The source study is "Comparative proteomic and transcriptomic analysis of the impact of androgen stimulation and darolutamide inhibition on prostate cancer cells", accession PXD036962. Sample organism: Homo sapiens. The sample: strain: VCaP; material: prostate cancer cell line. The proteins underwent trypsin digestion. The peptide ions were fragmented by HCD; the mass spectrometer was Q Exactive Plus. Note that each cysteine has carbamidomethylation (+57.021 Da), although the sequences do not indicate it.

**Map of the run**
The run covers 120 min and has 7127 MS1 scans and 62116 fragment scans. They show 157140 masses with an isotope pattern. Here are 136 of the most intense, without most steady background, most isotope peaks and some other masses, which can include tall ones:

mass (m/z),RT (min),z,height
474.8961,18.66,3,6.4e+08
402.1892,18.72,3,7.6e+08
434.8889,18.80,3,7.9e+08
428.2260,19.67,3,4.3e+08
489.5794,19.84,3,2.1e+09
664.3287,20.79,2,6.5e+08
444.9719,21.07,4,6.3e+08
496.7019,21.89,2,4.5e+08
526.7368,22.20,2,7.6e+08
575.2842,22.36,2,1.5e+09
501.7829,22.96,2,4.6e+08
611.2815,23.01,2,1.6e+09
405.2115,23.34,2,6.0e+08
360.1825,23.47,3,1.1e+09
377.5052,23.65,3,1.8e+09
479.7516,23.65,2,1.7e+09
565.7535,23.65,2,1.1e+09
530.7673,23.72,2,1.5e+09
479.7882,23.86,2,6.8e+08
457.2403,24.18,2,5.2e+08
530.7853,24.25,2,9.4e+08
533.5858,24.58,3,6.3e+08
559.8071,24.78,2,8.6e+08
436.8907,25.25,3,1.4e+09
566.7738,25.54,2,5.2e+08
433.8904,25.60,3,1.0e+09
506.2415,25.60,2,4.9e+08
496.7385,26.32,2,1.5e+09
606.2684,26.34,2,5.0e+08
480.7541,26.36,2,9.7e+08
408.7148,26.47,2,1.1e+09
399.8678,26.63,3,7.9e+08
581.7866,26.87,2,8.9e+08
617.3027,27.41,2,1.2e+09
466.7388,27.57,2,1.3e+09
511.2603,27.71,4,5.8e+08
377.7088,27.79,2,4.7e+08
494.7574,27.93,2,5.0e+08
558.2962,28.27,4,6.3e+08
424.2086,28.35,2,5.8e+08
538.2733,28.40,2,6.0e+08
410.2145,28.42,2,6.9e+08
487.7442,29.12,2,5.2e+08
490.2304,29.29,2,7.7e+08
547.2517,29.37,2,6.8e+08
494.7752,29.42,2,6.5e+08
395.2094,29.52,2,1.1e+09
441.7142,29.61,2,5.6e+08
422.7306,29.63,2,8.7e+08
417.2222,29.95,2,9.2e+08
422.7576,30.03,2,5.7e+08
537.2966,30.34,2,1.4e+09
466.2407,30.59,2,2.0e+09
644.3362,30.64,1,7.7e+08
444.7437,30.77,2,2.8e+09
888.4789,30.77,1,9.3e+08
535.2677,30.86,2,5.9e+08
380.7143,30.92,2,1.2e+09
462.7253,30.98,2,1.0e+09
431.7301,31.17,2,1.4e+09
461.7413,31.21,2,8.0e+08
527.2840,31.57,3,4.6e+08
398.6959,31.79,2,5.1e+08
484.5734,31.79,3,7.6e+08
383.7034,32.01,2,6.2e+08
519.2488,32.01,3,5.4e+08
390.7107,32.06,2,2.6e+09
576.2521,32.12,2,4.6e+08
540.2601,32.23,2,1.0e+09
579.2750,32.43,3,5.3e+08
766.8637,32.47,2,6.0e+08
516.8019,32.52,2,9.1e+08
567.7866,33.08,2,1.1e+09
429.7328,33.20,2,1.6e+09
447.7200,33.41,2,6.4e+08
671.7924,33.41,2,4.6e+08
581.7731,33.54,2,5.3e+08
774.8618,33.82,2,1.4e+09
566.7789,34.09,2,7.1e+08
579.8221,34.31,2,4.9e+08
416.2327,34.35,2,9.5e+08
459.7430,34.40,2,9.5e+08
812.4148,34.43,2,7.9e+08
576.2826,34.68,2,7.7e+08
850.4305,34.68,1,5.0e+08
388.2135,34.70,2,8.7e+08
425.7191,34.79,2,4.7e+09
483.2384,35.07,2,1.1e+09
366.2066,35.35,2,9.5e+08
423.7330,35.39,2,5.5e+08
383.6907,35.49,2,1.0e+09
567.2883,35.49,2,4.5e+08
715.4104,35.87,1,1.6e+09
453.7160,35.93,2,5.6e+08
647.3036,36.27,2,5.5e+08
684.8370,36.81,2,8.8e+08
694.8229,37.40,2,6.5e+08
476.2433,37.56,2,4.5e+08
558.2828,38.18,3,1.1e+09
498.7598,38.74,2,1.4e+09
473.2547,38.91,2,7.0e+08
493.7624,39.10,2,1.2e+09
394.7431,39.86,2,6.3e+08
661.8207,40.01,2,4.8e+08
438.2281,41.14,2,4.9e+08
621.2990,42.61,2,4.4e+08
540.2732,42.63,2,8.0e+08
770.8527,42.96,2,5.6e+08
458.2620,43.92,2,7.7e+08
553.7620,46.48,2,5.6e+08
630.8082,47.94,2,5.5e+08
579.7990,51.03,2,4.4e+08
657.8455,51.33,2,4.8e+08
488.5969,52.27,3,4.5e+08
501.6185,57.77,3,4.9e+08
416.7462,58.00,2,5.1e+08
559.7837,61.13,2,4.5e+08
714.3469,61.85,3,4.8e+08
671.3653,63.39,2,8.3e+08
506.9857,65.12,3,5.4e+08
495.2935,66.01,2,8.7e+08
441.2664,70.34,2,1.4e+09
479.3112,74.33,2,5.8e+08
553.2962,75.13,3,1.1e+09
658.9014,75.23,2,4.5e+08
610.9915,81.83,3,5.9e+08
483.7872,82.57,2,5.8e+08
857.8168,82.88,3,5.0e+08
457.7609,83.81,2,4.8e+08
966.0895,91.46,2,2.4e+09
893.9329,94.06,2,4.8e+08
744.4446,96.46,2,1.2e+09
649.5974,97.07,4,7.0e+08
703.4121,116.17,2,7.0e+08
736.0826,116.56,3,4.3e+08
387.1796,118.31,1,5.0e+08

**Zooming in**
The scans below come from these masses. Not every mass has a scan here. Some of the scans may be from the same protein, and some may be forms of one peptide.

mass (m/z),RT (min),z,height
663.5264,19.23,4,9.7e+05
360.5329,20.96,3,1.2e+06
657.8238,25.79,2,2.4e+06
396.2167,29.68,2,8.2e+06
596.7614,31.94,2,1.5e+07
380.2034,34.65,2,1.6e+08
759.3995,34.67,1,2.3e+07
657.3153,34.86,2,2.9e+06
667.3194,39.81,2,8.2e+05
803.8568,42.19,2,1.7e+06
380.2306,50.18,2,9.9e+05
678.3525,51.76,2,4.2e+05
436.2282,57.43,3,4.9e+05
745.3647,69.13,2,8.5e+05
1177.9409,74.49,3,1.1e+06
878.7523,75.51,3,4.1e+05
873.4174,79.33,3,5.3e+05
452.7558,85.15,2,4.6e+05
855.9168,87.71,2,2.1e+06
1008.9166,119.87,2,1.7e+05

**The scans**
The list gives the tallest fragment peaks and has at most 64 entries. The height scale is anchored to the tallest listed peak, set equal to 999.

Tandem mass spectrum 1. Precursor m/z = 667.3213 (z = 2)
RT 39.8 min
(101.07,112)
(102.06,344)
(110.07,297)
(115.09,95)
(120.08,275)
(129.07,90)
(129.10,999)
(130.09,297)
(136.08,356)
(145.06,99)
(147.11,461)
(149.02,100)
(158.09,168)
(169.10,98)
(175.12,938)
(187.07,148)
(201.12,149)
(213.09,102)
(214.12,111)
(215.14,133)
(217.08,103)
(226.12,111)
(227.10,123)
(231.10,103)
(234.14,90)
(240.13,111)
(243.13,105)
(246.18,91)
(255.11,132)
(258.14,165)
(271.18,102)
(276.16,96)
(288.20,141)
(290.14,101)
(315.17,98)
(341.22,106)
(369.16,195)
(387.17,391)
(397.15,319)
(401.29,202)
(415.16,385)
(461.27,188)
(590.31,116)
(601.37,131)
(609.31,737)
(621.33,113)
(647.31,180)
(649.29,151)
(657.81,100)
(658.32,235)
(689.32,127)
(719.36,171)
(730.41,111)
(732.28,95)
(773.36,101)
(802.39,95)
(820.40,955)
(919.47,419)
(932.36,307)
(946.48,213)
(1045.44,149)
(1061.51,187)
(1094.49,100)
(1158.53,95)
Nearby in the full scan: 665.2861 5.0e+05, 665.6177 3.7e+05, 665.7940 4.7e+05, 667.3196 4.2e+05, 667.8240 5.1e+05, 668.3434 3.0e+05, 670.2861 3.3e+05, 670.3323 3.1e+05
What each peak is: -
Best match: no peptide assigned

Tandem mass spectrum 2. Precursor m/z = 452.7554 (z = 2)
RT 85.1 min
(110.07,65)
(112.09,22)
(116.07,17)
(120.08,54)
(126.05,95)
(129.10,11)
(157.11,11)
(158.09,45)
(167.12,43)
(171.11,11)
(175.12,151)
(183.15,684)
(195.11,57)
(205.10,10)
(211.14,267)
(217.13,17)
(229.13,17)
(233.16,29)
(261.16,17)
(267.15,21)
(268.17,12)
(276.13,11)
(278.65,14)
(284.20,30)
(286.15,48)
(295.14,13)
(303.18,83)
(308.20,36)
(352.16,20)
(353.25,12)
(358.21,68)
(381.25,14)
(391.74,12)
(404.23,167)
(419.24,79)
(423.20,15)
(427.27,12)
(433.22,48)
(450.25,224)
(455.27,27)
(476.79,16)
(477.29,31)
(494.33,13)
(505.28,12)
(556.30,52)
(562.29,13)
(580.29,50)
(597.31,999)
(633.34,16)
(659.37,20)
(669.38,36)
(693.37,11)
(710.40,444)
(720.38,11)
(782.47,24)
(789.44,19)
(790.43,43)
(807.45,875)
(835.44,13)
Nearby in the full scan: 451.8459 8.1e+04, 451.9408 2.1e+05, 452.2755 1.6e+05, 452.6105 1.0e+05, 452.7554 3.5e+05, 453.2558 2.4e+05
What each peak is: 175.12: y1; 303.18: y3; 450.25: y4; 597.31: y5; 710.40: y6; 807.45: y7; 404.23: y7²⁺; 195.11: b2; 308.20: b3; 455.27: b4; 157.11: y1-H2O; 158.09: y1-NH3; 229.13: y2-NH3; 286.15: y3-NH3; 433.22: y4-NH3; 580.29: y5-NH3; 693.37: y6-NH3; 790.43: y7-NH3; 167.12: a2; 427.27: a4; 183.15: int. PI-CO; 205.10: int. FG; 211.14: int. PI; 233.16: int. IF-CO; 261.16: int. IF; 267.15: int. FF-CO; 276.13: int. FGA; 295.14: int. FF; 352.16: int. FFG; 358.21: int. PIF; 423.20: int. FFGA; 505.28: int. PIFF; 633.34: int. PIFFGA; 112.09: immonium R-NH3; 120.08: immonium F
Best match: PPIFFGAR
Confidence in the match: high
Other candidates: none

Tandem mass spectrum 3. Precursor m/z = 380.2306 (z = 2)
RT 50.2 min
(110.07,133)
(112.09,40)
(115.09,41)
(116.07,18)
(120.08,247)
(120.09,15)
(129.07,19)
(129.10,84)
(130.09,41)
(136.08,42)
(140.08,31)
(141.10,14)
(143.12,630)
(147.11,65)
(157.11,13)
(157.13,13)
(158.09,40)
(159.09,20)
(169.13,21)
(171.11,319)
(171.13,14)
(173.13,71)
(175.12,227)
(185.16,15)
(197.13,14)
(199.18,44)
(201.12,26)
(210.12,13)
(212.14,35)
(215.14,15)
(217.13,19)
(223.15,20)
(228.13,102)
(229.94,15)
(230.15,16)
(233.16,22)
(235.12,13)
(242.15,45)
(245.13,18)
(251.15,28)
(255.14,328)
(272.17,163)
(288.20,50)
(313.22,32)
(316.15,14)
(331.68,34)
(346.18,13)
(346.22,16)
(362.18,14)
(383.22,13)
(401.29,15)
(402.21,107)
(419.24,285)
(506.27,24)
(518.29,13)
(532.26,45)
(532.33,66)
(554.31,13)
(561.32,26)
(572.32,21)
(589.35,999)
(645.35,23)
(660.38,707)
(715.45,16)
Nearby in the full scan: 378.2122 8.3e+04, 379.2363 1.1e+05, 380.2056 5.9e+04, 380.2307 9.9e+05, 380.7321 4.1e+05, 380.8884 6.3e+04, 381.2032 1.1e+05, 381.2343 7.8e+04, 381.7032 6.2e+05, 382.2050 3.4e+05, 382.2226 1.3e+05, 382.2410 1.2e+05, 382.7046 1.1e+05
What each peak is: 175.12: y1; 272.17: y2; 419.24: y3; 532.33: y4; 589.35: y5; 660.38: y6; 171.11: b2; 228.13: b3; 157.11: y1-H2O; 158.09: y1-NH3; 255.14: y2-NH3; 402.21: y3-NH3; 572.32: y5-NH3; 210.12: b3-H2O; 143.12: a2; 129.07: int. AG; 217.13: int. FP-CO; 242.15: int. AGI; 245.13: int. FP; 112.09: immonium R-NH3; 120.08: immonium F
Best match: VAGIFPR
Confidence in the match: high
Other candidates: none

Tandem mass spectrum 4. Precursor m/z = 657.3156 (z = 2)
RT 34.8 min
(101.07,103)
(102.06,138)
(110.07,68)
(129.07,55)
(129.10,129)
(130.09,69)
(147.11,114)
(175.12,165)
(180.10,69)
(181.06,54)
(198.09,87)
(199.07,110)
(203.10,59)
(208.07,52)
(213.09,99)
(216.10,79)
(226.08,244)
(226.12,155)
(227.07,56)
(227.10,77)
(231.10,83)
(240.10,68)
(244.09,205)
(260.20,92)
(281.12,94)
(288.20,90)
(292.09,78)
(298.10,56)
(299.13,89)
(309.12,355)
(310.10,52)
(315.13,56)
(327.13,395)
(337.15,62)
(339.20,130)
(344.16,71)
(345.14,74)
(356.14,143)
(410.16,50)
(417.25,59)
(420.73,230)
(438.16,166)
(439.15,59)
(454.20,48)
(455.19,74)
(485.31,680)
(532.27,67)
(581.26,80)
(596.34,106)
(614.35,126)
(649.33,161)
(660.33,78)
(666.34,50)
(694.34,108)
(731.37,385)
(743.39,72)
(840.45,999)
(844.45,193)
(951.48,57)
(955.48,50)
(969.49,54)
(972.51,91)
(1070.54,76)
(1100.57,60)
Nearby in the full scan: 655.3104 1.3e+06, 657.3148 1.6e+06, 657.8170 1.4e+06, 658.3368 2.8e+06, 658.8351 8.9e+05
What each peak is: 147.11: y1; 260.20: y2; 485.31: y4; 614.35: y5; 743.39: y6; 840.45: y7; 420.73: y7²⁺; 969.49: y8; 1070.54: y9; 244.09: b2; 345.14: b3; 129.10: y1-H2O; 130.09: y1-NH3; 596.34: y5-H2O; 951.48: y8-H2O; 226.08: b2-H2O; 227.07: b2-NH3; 327.13: b3-H2O; 102.06: a1; 216.10: a2; 203.10: int. TE-CO; 213.09: int. TE-H2O; 226.12: int. PQ; 227.10: int. EP; 231.10: int. TE; 339.20: int. PQL; 356.14: int. EPE; 581.26: int. PEEPQ; 694.34: int. PEEPQL; 101.07: immonium Q
Best match: ENTEPEEPQLK
Confidence in the match: high
Other candidates: none

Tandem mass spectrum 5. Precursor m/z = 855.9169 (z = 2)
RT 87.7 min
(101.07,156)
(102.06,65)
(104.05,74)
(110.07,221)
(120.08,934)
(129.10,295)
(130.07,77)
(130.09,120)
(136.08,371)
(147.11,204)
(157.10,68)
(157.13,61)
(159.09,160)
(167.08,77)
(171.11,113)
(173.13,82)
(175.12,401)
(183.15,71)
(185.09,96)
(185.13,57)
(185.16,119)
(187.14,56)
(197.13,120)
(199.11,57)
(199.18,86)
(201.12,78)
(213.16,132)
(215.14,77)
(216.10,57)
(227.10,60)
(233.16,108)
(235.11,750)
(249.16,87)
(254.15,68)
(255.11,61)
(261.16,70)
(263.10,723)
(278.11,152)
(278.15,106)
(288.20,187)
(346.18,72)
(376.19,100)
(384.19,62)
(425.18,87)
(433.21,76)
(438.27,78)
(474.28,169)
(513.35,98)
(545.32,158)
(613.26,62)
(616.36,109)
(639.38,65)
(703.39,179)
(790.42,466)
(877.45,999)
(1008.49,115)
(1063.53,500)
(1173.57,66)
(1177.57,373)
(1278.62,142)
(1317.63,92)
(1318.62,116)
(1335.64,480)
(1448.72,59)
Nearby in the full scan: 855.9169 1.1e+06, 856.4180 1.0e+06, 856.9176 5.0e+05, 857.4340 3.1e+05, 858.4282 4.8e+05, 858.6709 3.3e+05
What each peak is: 175.12: y1; 288.20: y2; 474.28: y3; 545.32: y4; 616.36: y5; 703.39: y6; 790.42: y7; 877.45: y8; 1063.53: y9; 1177.57: y10; 1278.62: y11; 1335.64: y12; 1448.72: y13; 263.10: b2; 376.19: b3; 433.21: b4; 1317.63: y12-H2O; 1318.62: y12-NH3; 235.11: a2; 171.11: int. LG; 216.10: int. TN; 233.16: int. FL-CO; 261.16: int. FL; 120.08: immonium F; 159.09: immonium W
Best match: DFLGTNWSSSAAWLR
Confidence in the match: high
Other candidates: none

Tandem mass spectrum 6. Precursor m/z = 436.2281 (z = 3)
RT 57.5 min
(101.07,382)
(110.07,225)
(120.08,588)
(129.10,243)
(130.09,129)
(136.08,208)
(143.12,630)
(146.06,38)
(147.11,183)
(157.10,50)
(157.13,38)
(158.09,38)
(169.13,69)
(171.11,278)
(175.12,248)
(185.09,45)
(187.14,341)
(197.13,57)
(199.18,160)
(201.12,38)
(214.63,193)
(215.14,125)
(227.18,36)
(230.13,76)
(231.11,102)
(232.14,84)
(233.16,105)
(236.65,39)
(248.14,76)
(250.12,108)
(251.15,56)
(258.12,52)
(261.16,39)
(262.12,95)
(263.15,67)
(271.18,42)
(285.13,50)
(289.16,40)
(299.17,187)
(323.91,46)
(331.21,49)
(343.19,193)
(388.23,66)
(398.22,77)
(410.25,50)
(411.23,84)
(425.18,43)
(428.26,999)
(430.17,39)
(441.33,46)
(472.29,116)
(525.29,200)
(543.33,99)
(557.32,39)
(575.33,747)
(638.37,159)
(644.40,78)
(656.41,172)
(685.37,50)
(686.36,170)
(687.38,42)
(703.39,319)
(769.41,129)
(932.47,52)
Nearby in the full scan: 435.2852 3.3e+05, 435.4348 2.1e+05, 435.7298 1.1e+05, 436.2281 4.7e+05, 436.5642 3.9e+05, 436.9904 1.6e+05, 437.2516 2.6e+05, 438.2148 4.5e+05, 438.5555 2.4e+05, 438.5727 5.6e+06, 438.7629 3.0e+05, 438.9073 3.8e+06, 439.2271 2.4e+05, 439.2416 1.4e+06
What each peak is: 175.12: y1; 289.16: y2; 388.23: y3; 525.29: y4; 263.15: y4²⁺; 638.37: y5; 769.41: y6; 932.47: y7; 261.16: b2; 158.09: y1-NH3; 233.16: a2; 425.18: int. FNY; 110.07: immonium H; 120.08: immonium F; 136.08: immonium Y
Best match: IFNYMIHVNR
Confidence in the match: high
Other candidates: none

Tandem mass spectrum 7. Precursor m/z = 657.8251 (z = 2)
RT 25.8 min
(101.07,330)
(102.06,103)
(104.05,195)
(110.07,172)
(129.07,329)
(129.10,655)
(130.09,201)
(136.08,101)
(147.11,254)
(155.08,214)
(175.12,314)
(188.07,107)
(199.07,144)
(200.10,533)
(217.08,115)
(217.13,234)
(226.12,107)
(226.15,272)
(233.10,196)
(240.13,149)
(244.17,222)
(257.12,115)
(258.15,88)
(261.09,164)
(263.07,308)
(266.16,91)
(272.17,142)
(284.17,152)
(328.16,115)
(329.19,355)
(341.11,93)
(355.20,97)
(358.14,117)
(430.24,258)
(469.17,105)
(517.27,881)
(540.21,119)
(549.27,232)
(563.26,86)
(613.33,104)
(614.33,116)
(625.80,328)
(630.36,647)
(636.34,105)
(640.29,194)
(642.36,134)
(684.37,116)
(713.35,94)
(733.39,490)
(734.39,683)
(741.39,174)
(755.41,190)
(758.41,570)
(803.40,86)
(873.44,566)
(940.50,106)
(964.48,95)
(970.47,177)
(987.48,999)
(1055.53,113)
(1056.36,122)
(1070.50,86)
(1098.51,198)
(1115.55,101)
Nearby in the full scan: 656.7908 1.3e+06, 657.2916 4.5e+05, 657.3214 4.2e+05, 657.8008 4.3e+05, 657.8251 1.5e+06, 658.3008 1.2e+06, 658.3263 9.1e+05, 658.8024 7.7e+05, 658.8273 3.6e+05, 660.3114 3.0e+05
What each peak is: 175.12: y1; 272.17: y2; 329.19: y3; 430.24: y4; 517.27: y5; 630.36: y6; 758.41: y7; 873.44: y8; 987.48: y9; 1115.55: y10; 129.07: b2; 200.10: b3; 328.16: b4; 613.33: y6-NH3; 741.39: y7-NH3; 1098.51: y10-NH3; 549.27: y10-H2O²⁺; 540.21: b6-NH3; 101.07: a2; 155.08: int. GP; 257.12: int. GAQ; 358.14: int. QND
Best match: AGAQNDQLSTGPR
Confidence in the match: high
Other candidates: none

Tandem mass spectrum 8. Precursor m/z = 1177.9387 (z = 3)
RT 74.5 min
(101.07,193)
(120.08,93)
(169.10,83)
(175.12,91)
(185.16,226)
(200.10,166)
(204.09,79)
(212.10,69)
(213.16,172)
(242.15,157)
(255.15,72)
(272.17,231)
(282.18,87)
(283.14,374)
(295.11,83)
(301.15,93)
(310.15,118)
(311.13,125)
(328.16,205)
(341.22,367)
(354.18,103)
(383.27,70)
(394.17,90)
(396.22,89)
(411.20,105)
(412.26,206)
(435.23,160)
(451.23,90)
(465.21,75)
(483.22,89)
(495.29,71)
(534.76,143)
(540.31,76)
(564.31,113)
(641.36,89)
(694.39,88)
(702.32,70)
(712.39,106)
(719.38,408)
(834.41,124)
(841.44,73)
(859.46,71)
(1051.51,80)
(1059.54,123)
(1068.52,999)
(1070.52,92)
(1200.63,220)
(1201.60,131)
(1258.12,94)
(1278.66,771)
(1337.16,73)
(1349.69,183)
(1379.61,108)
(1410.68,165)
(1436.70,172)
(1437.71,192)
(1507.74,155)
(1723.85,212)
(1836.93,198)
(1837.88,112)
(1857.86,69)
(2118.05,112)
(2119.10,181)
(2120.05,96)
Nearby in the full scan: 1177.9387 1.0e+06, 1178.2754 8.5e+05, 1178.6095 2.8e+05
What each peak is: 175.12: y1; 272.17: y2; 435.23: y3; 719.38: y6; 834.41: y7; 1068.52: y9; 534.76: y9²⁺; 1278.66: y11; 1349.69: y12; 1507.74: y14; 1723.85: y16; 1836.93: y17; 1059.54: y20²⁺; 1200.63: y23²⁺; 1258.12: y24²⁺; 1337.16: y26²⁺; 1410.68: y27²⁺; 213.16: b2; 341.22: b3; 412.26: b4; 540.31: b5; 641.36: b6; 712.39: b7; 859.46: b8; 255.15: y2-NH3; 1437.71: y28-NH3²⁺; 694.39: b7-H2O; 185.16: a2; 169.10: int. PA; 200.10: int. QA; 212.10: int. NP; 242.15: int. IQ; 282.18: int. PAI; 283.14: int. PAN; 301.15: int. AQT; 328.16: int. QAQ; 354.18: int. ANPA; 396.22: int. NPAI; 451.23: int. PANPA; 564.31: int. PANPAI; 101.07: immonium Q; 120.08: immonium F
Best match: VIQAQTAFSAN[+0.9840]PANPAILSEASAPIPHDGNLYPR
Confidence in the match: fairly high
Other candidates: VIQAQTAFSANPAN[+0.9840]PAILSEASAPIPHDGNLYPR (very low)
The site of the modification is ambiguous.

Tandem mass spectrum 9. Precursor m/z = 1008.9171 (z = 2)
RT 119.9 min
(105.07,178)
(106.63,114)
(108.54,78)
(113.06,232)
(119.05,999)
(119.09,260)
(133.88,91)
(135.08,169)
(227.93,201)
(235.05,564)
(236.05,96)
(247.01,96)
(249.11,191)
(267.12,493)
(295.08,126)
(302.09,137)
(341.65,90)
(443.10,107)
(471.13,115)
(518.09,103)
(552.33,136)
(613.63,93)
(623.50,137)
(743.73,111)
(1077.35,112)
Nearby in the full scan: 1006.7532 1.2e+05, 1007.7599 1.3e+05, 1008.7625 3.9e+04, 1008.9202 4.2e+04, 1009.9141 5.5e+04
What each peak is: -
Best match: unidentified

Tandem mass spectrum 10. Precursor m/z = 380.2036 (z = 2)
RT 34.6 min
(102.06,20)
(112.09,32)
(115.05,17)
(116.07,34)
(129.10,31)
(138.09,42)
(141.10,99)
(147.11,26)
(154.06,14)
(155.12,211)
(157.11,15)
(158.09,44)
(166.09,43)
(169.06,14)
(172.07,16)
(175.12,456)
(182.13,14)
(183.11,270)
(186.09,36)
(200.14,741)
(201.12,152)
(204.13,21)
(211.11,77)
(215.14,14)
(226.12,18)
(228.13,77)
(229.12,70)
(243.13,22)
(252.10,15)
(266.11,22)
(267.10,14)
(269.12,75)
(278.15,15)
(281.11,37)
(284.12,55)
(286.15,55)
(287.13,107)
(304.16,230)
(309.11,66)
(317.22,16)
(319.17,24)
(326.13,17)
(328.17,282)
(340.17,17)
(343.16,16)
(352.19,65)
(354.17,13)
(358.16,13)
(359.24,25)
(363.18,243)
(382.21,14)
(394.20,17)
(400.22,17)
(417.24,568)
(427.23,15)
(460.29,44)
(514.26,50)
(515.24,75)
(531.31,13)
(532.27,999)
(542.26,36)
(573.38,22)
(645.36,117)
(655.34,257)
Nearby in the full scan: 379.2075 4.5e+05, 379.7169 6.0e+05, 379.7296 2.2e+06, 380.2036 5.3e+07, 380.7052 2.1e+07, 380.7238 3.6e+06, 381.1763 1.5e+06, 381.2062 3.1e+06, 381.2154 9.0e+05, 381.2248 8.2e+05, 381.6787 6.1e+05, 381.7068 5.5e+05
What each peak is: 147.11: y1; 417.24: y4; 532.27: y5; 645.36: y6; 228.13: b2; 343.16: b3; 129.10: y1-H2O; 400.22: y4-NH3; 514.26: y5-H2O; 515.24: y5-NH3; 211.11: b2-NH3; 326.13: b3-NH3; 200.14: a2; 172.07: int. GN; 201.12: int. LD-CO; 229.12: int. LD
Best match: NLDVGNK
Confidence in the match: fairly high
Other candidates: none

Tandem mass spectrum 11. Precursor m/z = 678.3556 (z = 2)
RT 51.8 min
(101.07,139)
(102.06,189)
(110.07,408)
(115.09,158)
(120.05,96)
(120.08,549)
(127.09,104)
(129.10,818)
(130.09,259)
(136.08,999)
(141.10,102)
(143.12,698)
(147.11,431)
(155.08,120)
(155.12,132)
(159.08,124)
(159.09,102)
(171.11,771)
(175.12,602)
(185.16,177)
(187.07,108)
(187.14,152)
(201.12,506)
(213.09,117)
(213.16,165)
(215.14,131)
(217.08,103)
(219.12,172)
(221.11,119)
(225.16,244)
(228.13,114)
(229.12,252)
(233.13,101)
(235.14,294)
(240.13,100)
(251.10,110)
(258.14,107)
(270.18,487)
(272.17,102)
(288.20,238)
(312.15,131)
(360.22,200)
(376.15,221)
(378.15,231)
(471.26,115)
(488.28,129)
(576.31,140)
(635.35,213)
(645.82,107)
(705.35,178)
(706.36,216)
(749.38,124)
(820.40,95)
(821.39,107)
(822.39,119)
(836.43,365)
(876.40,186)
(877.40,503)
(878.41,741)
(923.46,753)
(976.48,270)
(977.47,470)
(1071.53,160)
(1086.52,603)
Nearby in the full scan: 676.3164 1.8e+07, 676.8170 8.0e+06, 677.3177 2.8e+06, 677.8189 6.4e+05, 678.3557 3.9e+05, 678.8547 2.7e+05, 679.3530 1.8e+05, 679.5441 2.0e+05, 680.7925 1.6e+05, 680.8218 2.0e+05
What each peak is: 147.11: y1; 360.22: y3; 488.28: y4; 635.35: y5; 836.43: y7; 923.46: y8; 1086.52: y9; 171.11: b2; 270.18: b3; 129.10: y1-H2O; 130.09: y1-NH3; 471.26: y4-NH3; 143.12: a2; 101.07: immonium Q; 120.08: immonium F; 136.08: immonium Y
Best match: GLVYSSNFQNVK
Confidence in the match: high
Other candidates: none

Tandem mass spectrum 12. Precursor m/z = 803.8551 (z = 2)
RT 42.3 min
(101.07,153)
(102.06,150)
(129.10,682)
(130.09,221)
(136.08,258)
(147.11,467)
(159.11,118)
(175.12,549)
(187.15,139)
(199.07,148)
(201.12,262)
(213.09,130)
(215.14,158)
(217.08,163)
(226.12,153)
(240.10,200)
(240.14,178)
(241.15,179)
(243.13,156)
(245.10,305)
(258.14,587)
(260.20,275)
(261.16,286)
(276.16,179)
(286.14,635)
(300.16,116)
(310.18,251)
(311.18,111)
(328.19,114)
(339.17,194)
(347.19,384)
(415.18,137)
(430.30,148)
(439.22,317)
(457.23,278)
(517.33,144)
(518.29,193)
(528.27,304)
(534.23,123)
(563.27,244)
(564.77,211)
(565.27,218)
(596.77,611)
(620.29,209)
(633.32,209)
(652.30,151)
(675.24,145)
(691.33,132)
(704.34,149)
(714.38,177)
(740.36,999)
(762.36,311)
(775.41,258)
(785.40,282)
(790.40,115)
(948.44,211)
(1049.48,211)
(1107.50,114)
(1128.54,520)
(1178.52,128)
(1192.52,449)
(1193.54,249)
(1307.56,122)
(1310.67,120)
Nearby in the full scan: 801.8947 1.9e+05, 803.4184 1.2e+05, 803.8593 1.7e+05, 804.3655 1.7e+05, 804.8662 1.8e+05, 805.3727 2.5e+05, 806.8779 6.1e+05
What each peak is: 147.11: y1; 261.16: y2; 518.29: y4; 633.32: y5; 762.36: y6; 948.44: y7; 1192.52: y9; 596.77: y9²⁺; 286.14: b3; 415.18: b4; 129.10: y1-H2O; 130.09: y1-NH3; 1128.54: y9-CH4SO; 652.30: y10-H2O²⁺; 258.14: a3; 300.16: int. GIE; 675.24: int. PM[+15.9949]WED; 102.06: immonium E
Best match: DGIEPM[+15.9949]WEDEKNK
Confidence in the match: high
Other candidates: none

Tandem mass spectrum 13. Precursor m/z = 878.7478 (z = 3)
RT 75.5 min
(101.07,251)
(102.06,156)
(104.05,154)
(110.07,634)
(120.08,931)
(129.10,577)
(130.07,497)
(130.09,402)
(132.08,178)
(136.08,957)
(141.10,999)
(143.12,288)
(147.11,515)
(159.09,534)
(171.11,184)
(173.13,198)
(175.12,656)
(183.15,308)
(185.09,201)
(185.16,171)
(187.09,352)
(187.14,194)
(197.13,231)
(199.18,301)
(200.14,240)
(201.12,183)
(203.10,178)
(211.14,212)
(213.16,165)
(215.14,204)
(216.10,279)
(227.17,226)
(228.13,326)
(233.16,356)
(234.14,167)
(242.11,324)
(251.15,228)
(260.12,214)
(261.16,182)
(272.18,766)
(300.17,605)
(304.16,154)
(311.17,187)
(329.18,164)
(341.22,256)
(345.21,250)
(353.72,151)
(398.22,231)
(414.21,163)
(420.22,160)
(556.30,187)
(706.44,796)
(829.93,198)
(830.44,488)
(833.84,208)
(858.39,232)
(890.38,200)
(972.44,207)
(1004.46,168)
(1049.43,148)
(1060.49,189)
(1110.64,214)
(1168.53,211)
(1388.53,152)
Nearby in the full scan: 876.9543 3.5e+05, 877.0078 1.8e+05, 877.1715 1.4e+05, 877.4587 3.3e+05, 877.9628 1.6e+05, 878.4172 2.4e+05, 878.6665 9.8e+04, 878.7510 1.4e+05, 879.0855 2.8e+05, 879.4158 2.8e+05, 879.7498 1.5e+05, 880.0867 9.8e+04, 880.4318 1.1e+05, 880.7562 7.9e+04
What each peak is: 175.12: y1; 304.16: y2; 833.84: y14²⁺; 890.38: y15²⁺; 1060.49: y18²⁺; 300.17: b2; 414.21: b3; 1049.43: y9-CH4SO; 858.39: y15-CH4SO²⁺; 272.18: a2; 311.17: int. NTL-H2O; 329.18: int. NTL; 341.22: int. LNL; 101.07: immonium Q; 102.06: immonium E; 104.05: immonium M; 110.07: immonium H; 159.09: immonium W
Best match: LWNTLNLIITSDHGM[+15.9949]TQCSEER
Confidence in the match: fairly high
Other candidates: none

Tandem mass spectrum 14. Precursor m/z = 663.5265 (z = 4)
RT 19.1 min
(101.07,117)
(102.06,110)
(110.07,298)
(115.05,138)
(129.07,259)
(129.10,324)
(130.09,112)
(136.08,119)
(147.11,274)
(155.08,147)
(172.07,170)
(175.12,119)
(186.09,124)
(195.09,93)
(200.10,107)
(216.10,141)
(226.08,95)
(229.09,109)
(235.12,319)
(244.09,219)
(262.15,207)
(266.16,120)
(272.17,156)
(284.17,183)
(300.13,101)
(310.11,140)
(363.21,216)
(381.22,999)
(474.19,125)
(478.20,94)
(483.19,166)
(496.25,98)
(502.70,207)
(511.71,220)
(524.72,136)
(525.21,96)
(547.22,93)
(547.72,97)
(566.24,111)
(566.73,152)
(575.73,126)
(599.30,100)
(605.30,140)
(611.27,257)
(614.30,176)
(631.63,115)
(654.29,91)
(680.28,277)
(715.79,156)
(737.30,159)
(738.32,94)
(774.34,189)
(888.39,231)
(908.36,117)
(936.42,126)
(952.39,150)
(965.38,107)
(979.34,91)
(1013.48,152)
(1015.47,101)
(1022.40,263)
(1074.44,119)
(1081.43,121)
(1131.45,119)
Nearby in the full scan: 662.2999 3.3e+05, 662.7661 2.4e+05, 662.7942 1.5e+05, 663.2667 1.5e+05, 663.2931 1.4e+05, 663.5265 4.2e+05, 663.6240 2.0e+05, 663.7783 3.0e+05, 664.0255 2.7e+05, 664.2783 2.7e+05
What each peak is: 147.11: y1; 284.17: y2; 381.22: y3; 496.25: y4; 611.27: y5; 774.34: y6; 888.39: y7; 1074.44: y9; 1131.45: y10; 715.79: y15²⁺; 129.07: b2; 244.09: b3; 566.24: b6; 680.28: b8; 737.30: b9; 908.36: b12; 965.38: b13; 483.19: b13²⁺; 1022.40: b14; 511.71: b14²⁺; 547.22: b15²⁺; 575.73: b16²⁺; 129.10: y1-H2O; 130.09: y1-NH3; 266.16: y2-H2O; 363.21: y3-H2O; 226.08: b3-H2O; 474.19: b13-H2O²⁺; 502.70: b14-H2O²⁺; 566.73: b16-H2O²⁺; 101.07: a2; 216.10: a3; 115.05: int. GG; 172.07: int. GGG; 186.09: int. GGA; 195.09: int. HG; 200.10: int. AGA; 229.09: int. GGGG; 235.12: int. PH; 102.06: immonium E; 110.07: immonium H; 136.08: immonium Y; 547.72: b15²⁺ iso1
Best match: AGDQHGGGGGGGGGAGAAGGGGGGENYDDPHK
Confidence in the match: high
Other candidates: none

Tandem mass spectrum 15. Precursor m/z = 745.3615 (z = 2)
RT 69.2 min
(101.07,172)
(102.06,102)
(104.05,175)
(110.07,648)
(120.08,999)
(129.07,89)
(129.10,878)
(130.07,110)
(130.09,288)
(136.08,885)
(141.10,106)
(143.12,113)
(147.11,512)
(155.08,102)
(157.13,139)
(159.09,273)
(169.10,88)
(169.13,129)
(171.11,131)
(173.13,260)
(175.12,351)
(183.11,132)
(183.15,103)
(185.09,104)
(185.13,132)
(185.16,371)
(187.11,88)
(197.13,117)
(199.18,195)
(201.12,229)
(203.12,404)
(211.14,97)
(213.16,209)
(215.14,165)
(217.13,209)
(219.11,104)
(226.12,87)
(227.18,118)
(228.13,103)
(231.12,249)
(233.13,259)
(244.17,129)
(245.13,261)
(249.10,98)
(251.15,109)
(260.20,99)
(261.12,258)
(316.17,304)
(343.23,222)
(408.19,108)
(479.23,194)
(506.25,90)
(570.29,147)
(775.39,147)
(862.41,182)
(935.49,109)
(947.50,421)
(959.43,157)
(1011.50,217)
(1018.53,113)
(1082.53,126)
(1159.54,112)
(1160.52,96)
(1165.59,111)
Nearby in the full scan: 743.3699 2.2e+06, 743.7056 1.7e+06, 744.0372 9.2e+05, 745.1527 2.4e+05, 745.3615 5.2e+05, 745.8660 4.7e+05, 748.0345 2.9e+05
What each peak is: 147.11: y1; 343.23: y3; 1011.50: y9; 506.25: y9²⁺; 1082.53: y10; 261.12: b2; 408.19: b3; 479.23: b4; 129.10: y1-H2O; 130.09: y1-NH3; 947.50: y9-CH4SO; 1018.53: y10-CH4SO; 233.13: a2; 316.17: int. PFA; 104.05: immonium M; 120.08: immonium F; 136.08: immonium Y
Best match: YPFAPM[+15.9949]YGGFPVK
Confidence in the match: fairly high
Other candidates: none

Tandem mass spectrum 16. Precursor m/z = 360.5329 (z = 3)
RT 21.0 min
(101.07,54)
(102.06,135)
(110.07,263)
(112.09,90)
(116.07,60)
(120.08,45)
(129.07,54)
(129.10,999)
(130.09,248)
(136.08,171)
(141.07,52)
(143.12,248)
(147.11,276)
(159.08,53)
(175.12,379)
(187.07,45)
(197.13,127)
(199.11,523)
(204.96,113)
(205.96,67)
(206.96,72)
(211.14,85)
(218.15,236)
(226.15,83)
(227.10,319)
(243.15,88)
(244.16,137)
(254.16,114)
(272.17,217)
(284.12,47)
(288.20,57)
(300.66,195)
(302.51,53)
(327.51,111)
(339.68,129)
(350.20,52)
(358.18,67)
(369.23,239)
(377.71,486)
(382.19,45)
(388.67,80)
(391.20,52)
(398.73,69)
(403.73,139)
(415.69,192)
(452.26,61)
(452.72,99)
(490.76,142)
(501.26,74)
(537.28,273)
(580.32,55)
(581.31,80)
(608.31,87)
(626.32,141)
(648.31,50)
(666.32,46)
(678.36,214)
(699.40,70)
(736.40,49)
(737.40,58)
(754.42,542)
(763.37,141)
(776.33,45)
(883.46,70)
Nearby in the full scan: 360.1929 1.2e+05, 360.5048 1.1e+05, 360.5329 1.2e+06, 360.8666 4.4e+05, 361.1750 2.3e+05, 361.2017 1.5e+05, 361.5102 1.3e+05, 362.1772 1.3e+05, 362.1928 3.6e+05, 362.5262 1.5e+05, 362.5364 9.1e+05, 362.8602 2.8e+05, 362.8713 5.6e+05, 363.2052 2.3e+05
What each peak is: 147.11: y1; 218.15: y2; 754.42: y7; 377.71: y7²⁺; 883.46: y8; 490.76: y9²⁺; 327.51: y9³⁺; 197.13: b2; 129.10: y1-H2O; 130.09: y1-NH3; 736.40: y7-H2O; 737.40: y7-NH3; 284.12: int. PGE; 537.28: int. PRPGE; 608.31: int. PRPGEA; 102.06: immonium E; 112.09: immonium R-NH3
Best match: VPEPRPGEAK
Confidence in the match: high
Other candidates: none

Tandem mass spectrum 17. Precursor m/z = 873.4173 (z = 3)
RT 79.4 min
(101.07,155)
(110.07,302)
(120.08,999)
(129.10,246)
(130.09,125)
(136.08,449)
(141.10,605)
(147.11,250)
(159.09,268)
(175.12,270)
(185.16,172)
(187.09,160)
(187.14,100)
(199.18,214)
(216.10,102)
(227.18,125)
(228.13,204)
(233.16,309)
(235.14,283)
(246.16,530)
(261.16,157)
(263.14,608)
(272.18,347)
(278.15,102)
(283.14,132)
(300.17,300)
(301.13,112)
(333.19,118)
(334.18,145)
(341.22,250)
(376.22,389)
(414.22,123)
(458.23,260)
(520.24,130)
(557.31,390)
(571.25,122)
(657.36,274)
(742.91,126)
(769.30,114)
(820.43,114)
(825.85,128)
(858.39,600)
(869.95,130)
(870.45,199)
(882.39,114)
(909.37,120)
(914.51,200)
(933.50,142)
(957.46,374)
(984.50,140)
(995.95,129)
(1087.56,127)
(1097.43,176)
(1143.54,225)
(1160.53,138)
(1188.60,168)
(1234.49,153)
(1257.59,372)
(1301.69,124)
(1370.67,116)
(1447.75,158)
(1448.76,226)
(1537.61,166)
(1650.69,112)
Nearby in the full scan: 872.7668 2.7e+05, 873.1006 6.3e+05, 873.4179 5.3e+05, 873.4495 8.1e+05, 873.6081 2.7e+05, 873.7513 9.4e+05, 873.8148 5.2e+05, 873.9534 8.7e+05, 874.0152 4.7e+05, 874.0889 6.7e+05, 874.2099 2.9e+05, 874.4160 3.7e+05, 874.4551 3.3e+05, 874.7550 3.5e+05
Compared with scan 13, the neutral mass is about 15.99 Da lighter. Recurring here: that scan's b2, b3 and y1. Shifted by that mass, divided by the ion's charge: scan 13's y14²⁺ to 825.85, y15²⁺ to 882.39.
What each peak is: 175.12: y1; 520.24: y4; 909.37: y7; 1097.43: y9; 1234.49: y10; 1537.61: y13; 769.30: y13²⁺; 1650.69: y14; 825.85: y14²⁺; 882.39: y15²⁺; 995.95: y17²⁺; 300.17: b2; 414.22: b3; 272.18: a2; 341.22: int. LNL; 101.07: immonium Q; 110.07: immonium H; 159.09: immonium W
Best match: LWNTLNLIITSDHGMTQCSEER
Confidence in the match: high
Other candidates: none

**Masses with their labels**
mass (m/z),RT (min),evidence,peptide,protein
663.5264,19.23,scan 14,AGDQHGGGGGGGGGAGAAGGGGGGENYDDPHK,HNRNPL
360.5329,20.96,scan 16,VPEPRPGEAK,NKX3-1
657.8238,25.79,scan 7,AGAQNDQLSTGPR,NKX3-1
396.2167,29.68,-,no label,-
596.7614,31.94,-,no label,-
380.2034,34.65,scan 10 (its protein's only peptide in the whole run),NLDVGNK,SULF1 (rests on one peptide)
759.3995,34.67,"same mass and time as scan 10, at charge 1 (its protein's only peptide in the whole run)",NLDVGNK,SULF1 (rests on one peptide)
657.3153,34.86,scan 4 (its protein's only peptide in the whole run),ENTEPEEPQLK,FGF13 (rests on one peptide)
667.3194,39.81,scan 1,no label,-
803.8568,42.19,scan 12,DGIEPM[+15.9949]WEDEKNK,EIF4E
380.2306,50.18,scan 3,VAGIFPR,CLPTM1
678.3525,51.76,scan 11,GLVYSSNFQNVK,NSUN5
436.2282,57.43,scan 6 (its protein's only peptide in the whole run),IFNYMIHVNR,NEMP2 (rests on one peptide)
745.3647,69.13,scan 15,YPFAPM[+15.9949]YGGFPVK,TMEM68
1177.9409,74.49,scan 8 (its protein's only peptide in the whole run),VIQAQTAFSAN[+0.9840]PANPAILSEASAPIPHDGNLYPR (site uncertain),SDCBP (rests on one peptide)
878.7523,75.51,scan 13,LWNTLNLIITSDHGM[+15.9949]TQCSEER,ENPP5
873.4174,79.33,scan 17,LWNTLNLIITSDHGMTQCSEER,ENPP5
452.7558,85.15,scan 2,PPIFFGAR,TSPO
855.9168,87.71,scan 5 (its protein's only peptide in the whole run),DFLGTNWSSSAAWLR,NUDT22 (rests on one peptide)
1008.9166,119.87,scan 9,no label,-

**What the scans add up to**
- Scans 7 and 16: 2 peptides of Homeobox protein Nkx-3.1 (NKX3-1, Q99801). These scans cover residues 4-13 and 69-81 of its 234 residues.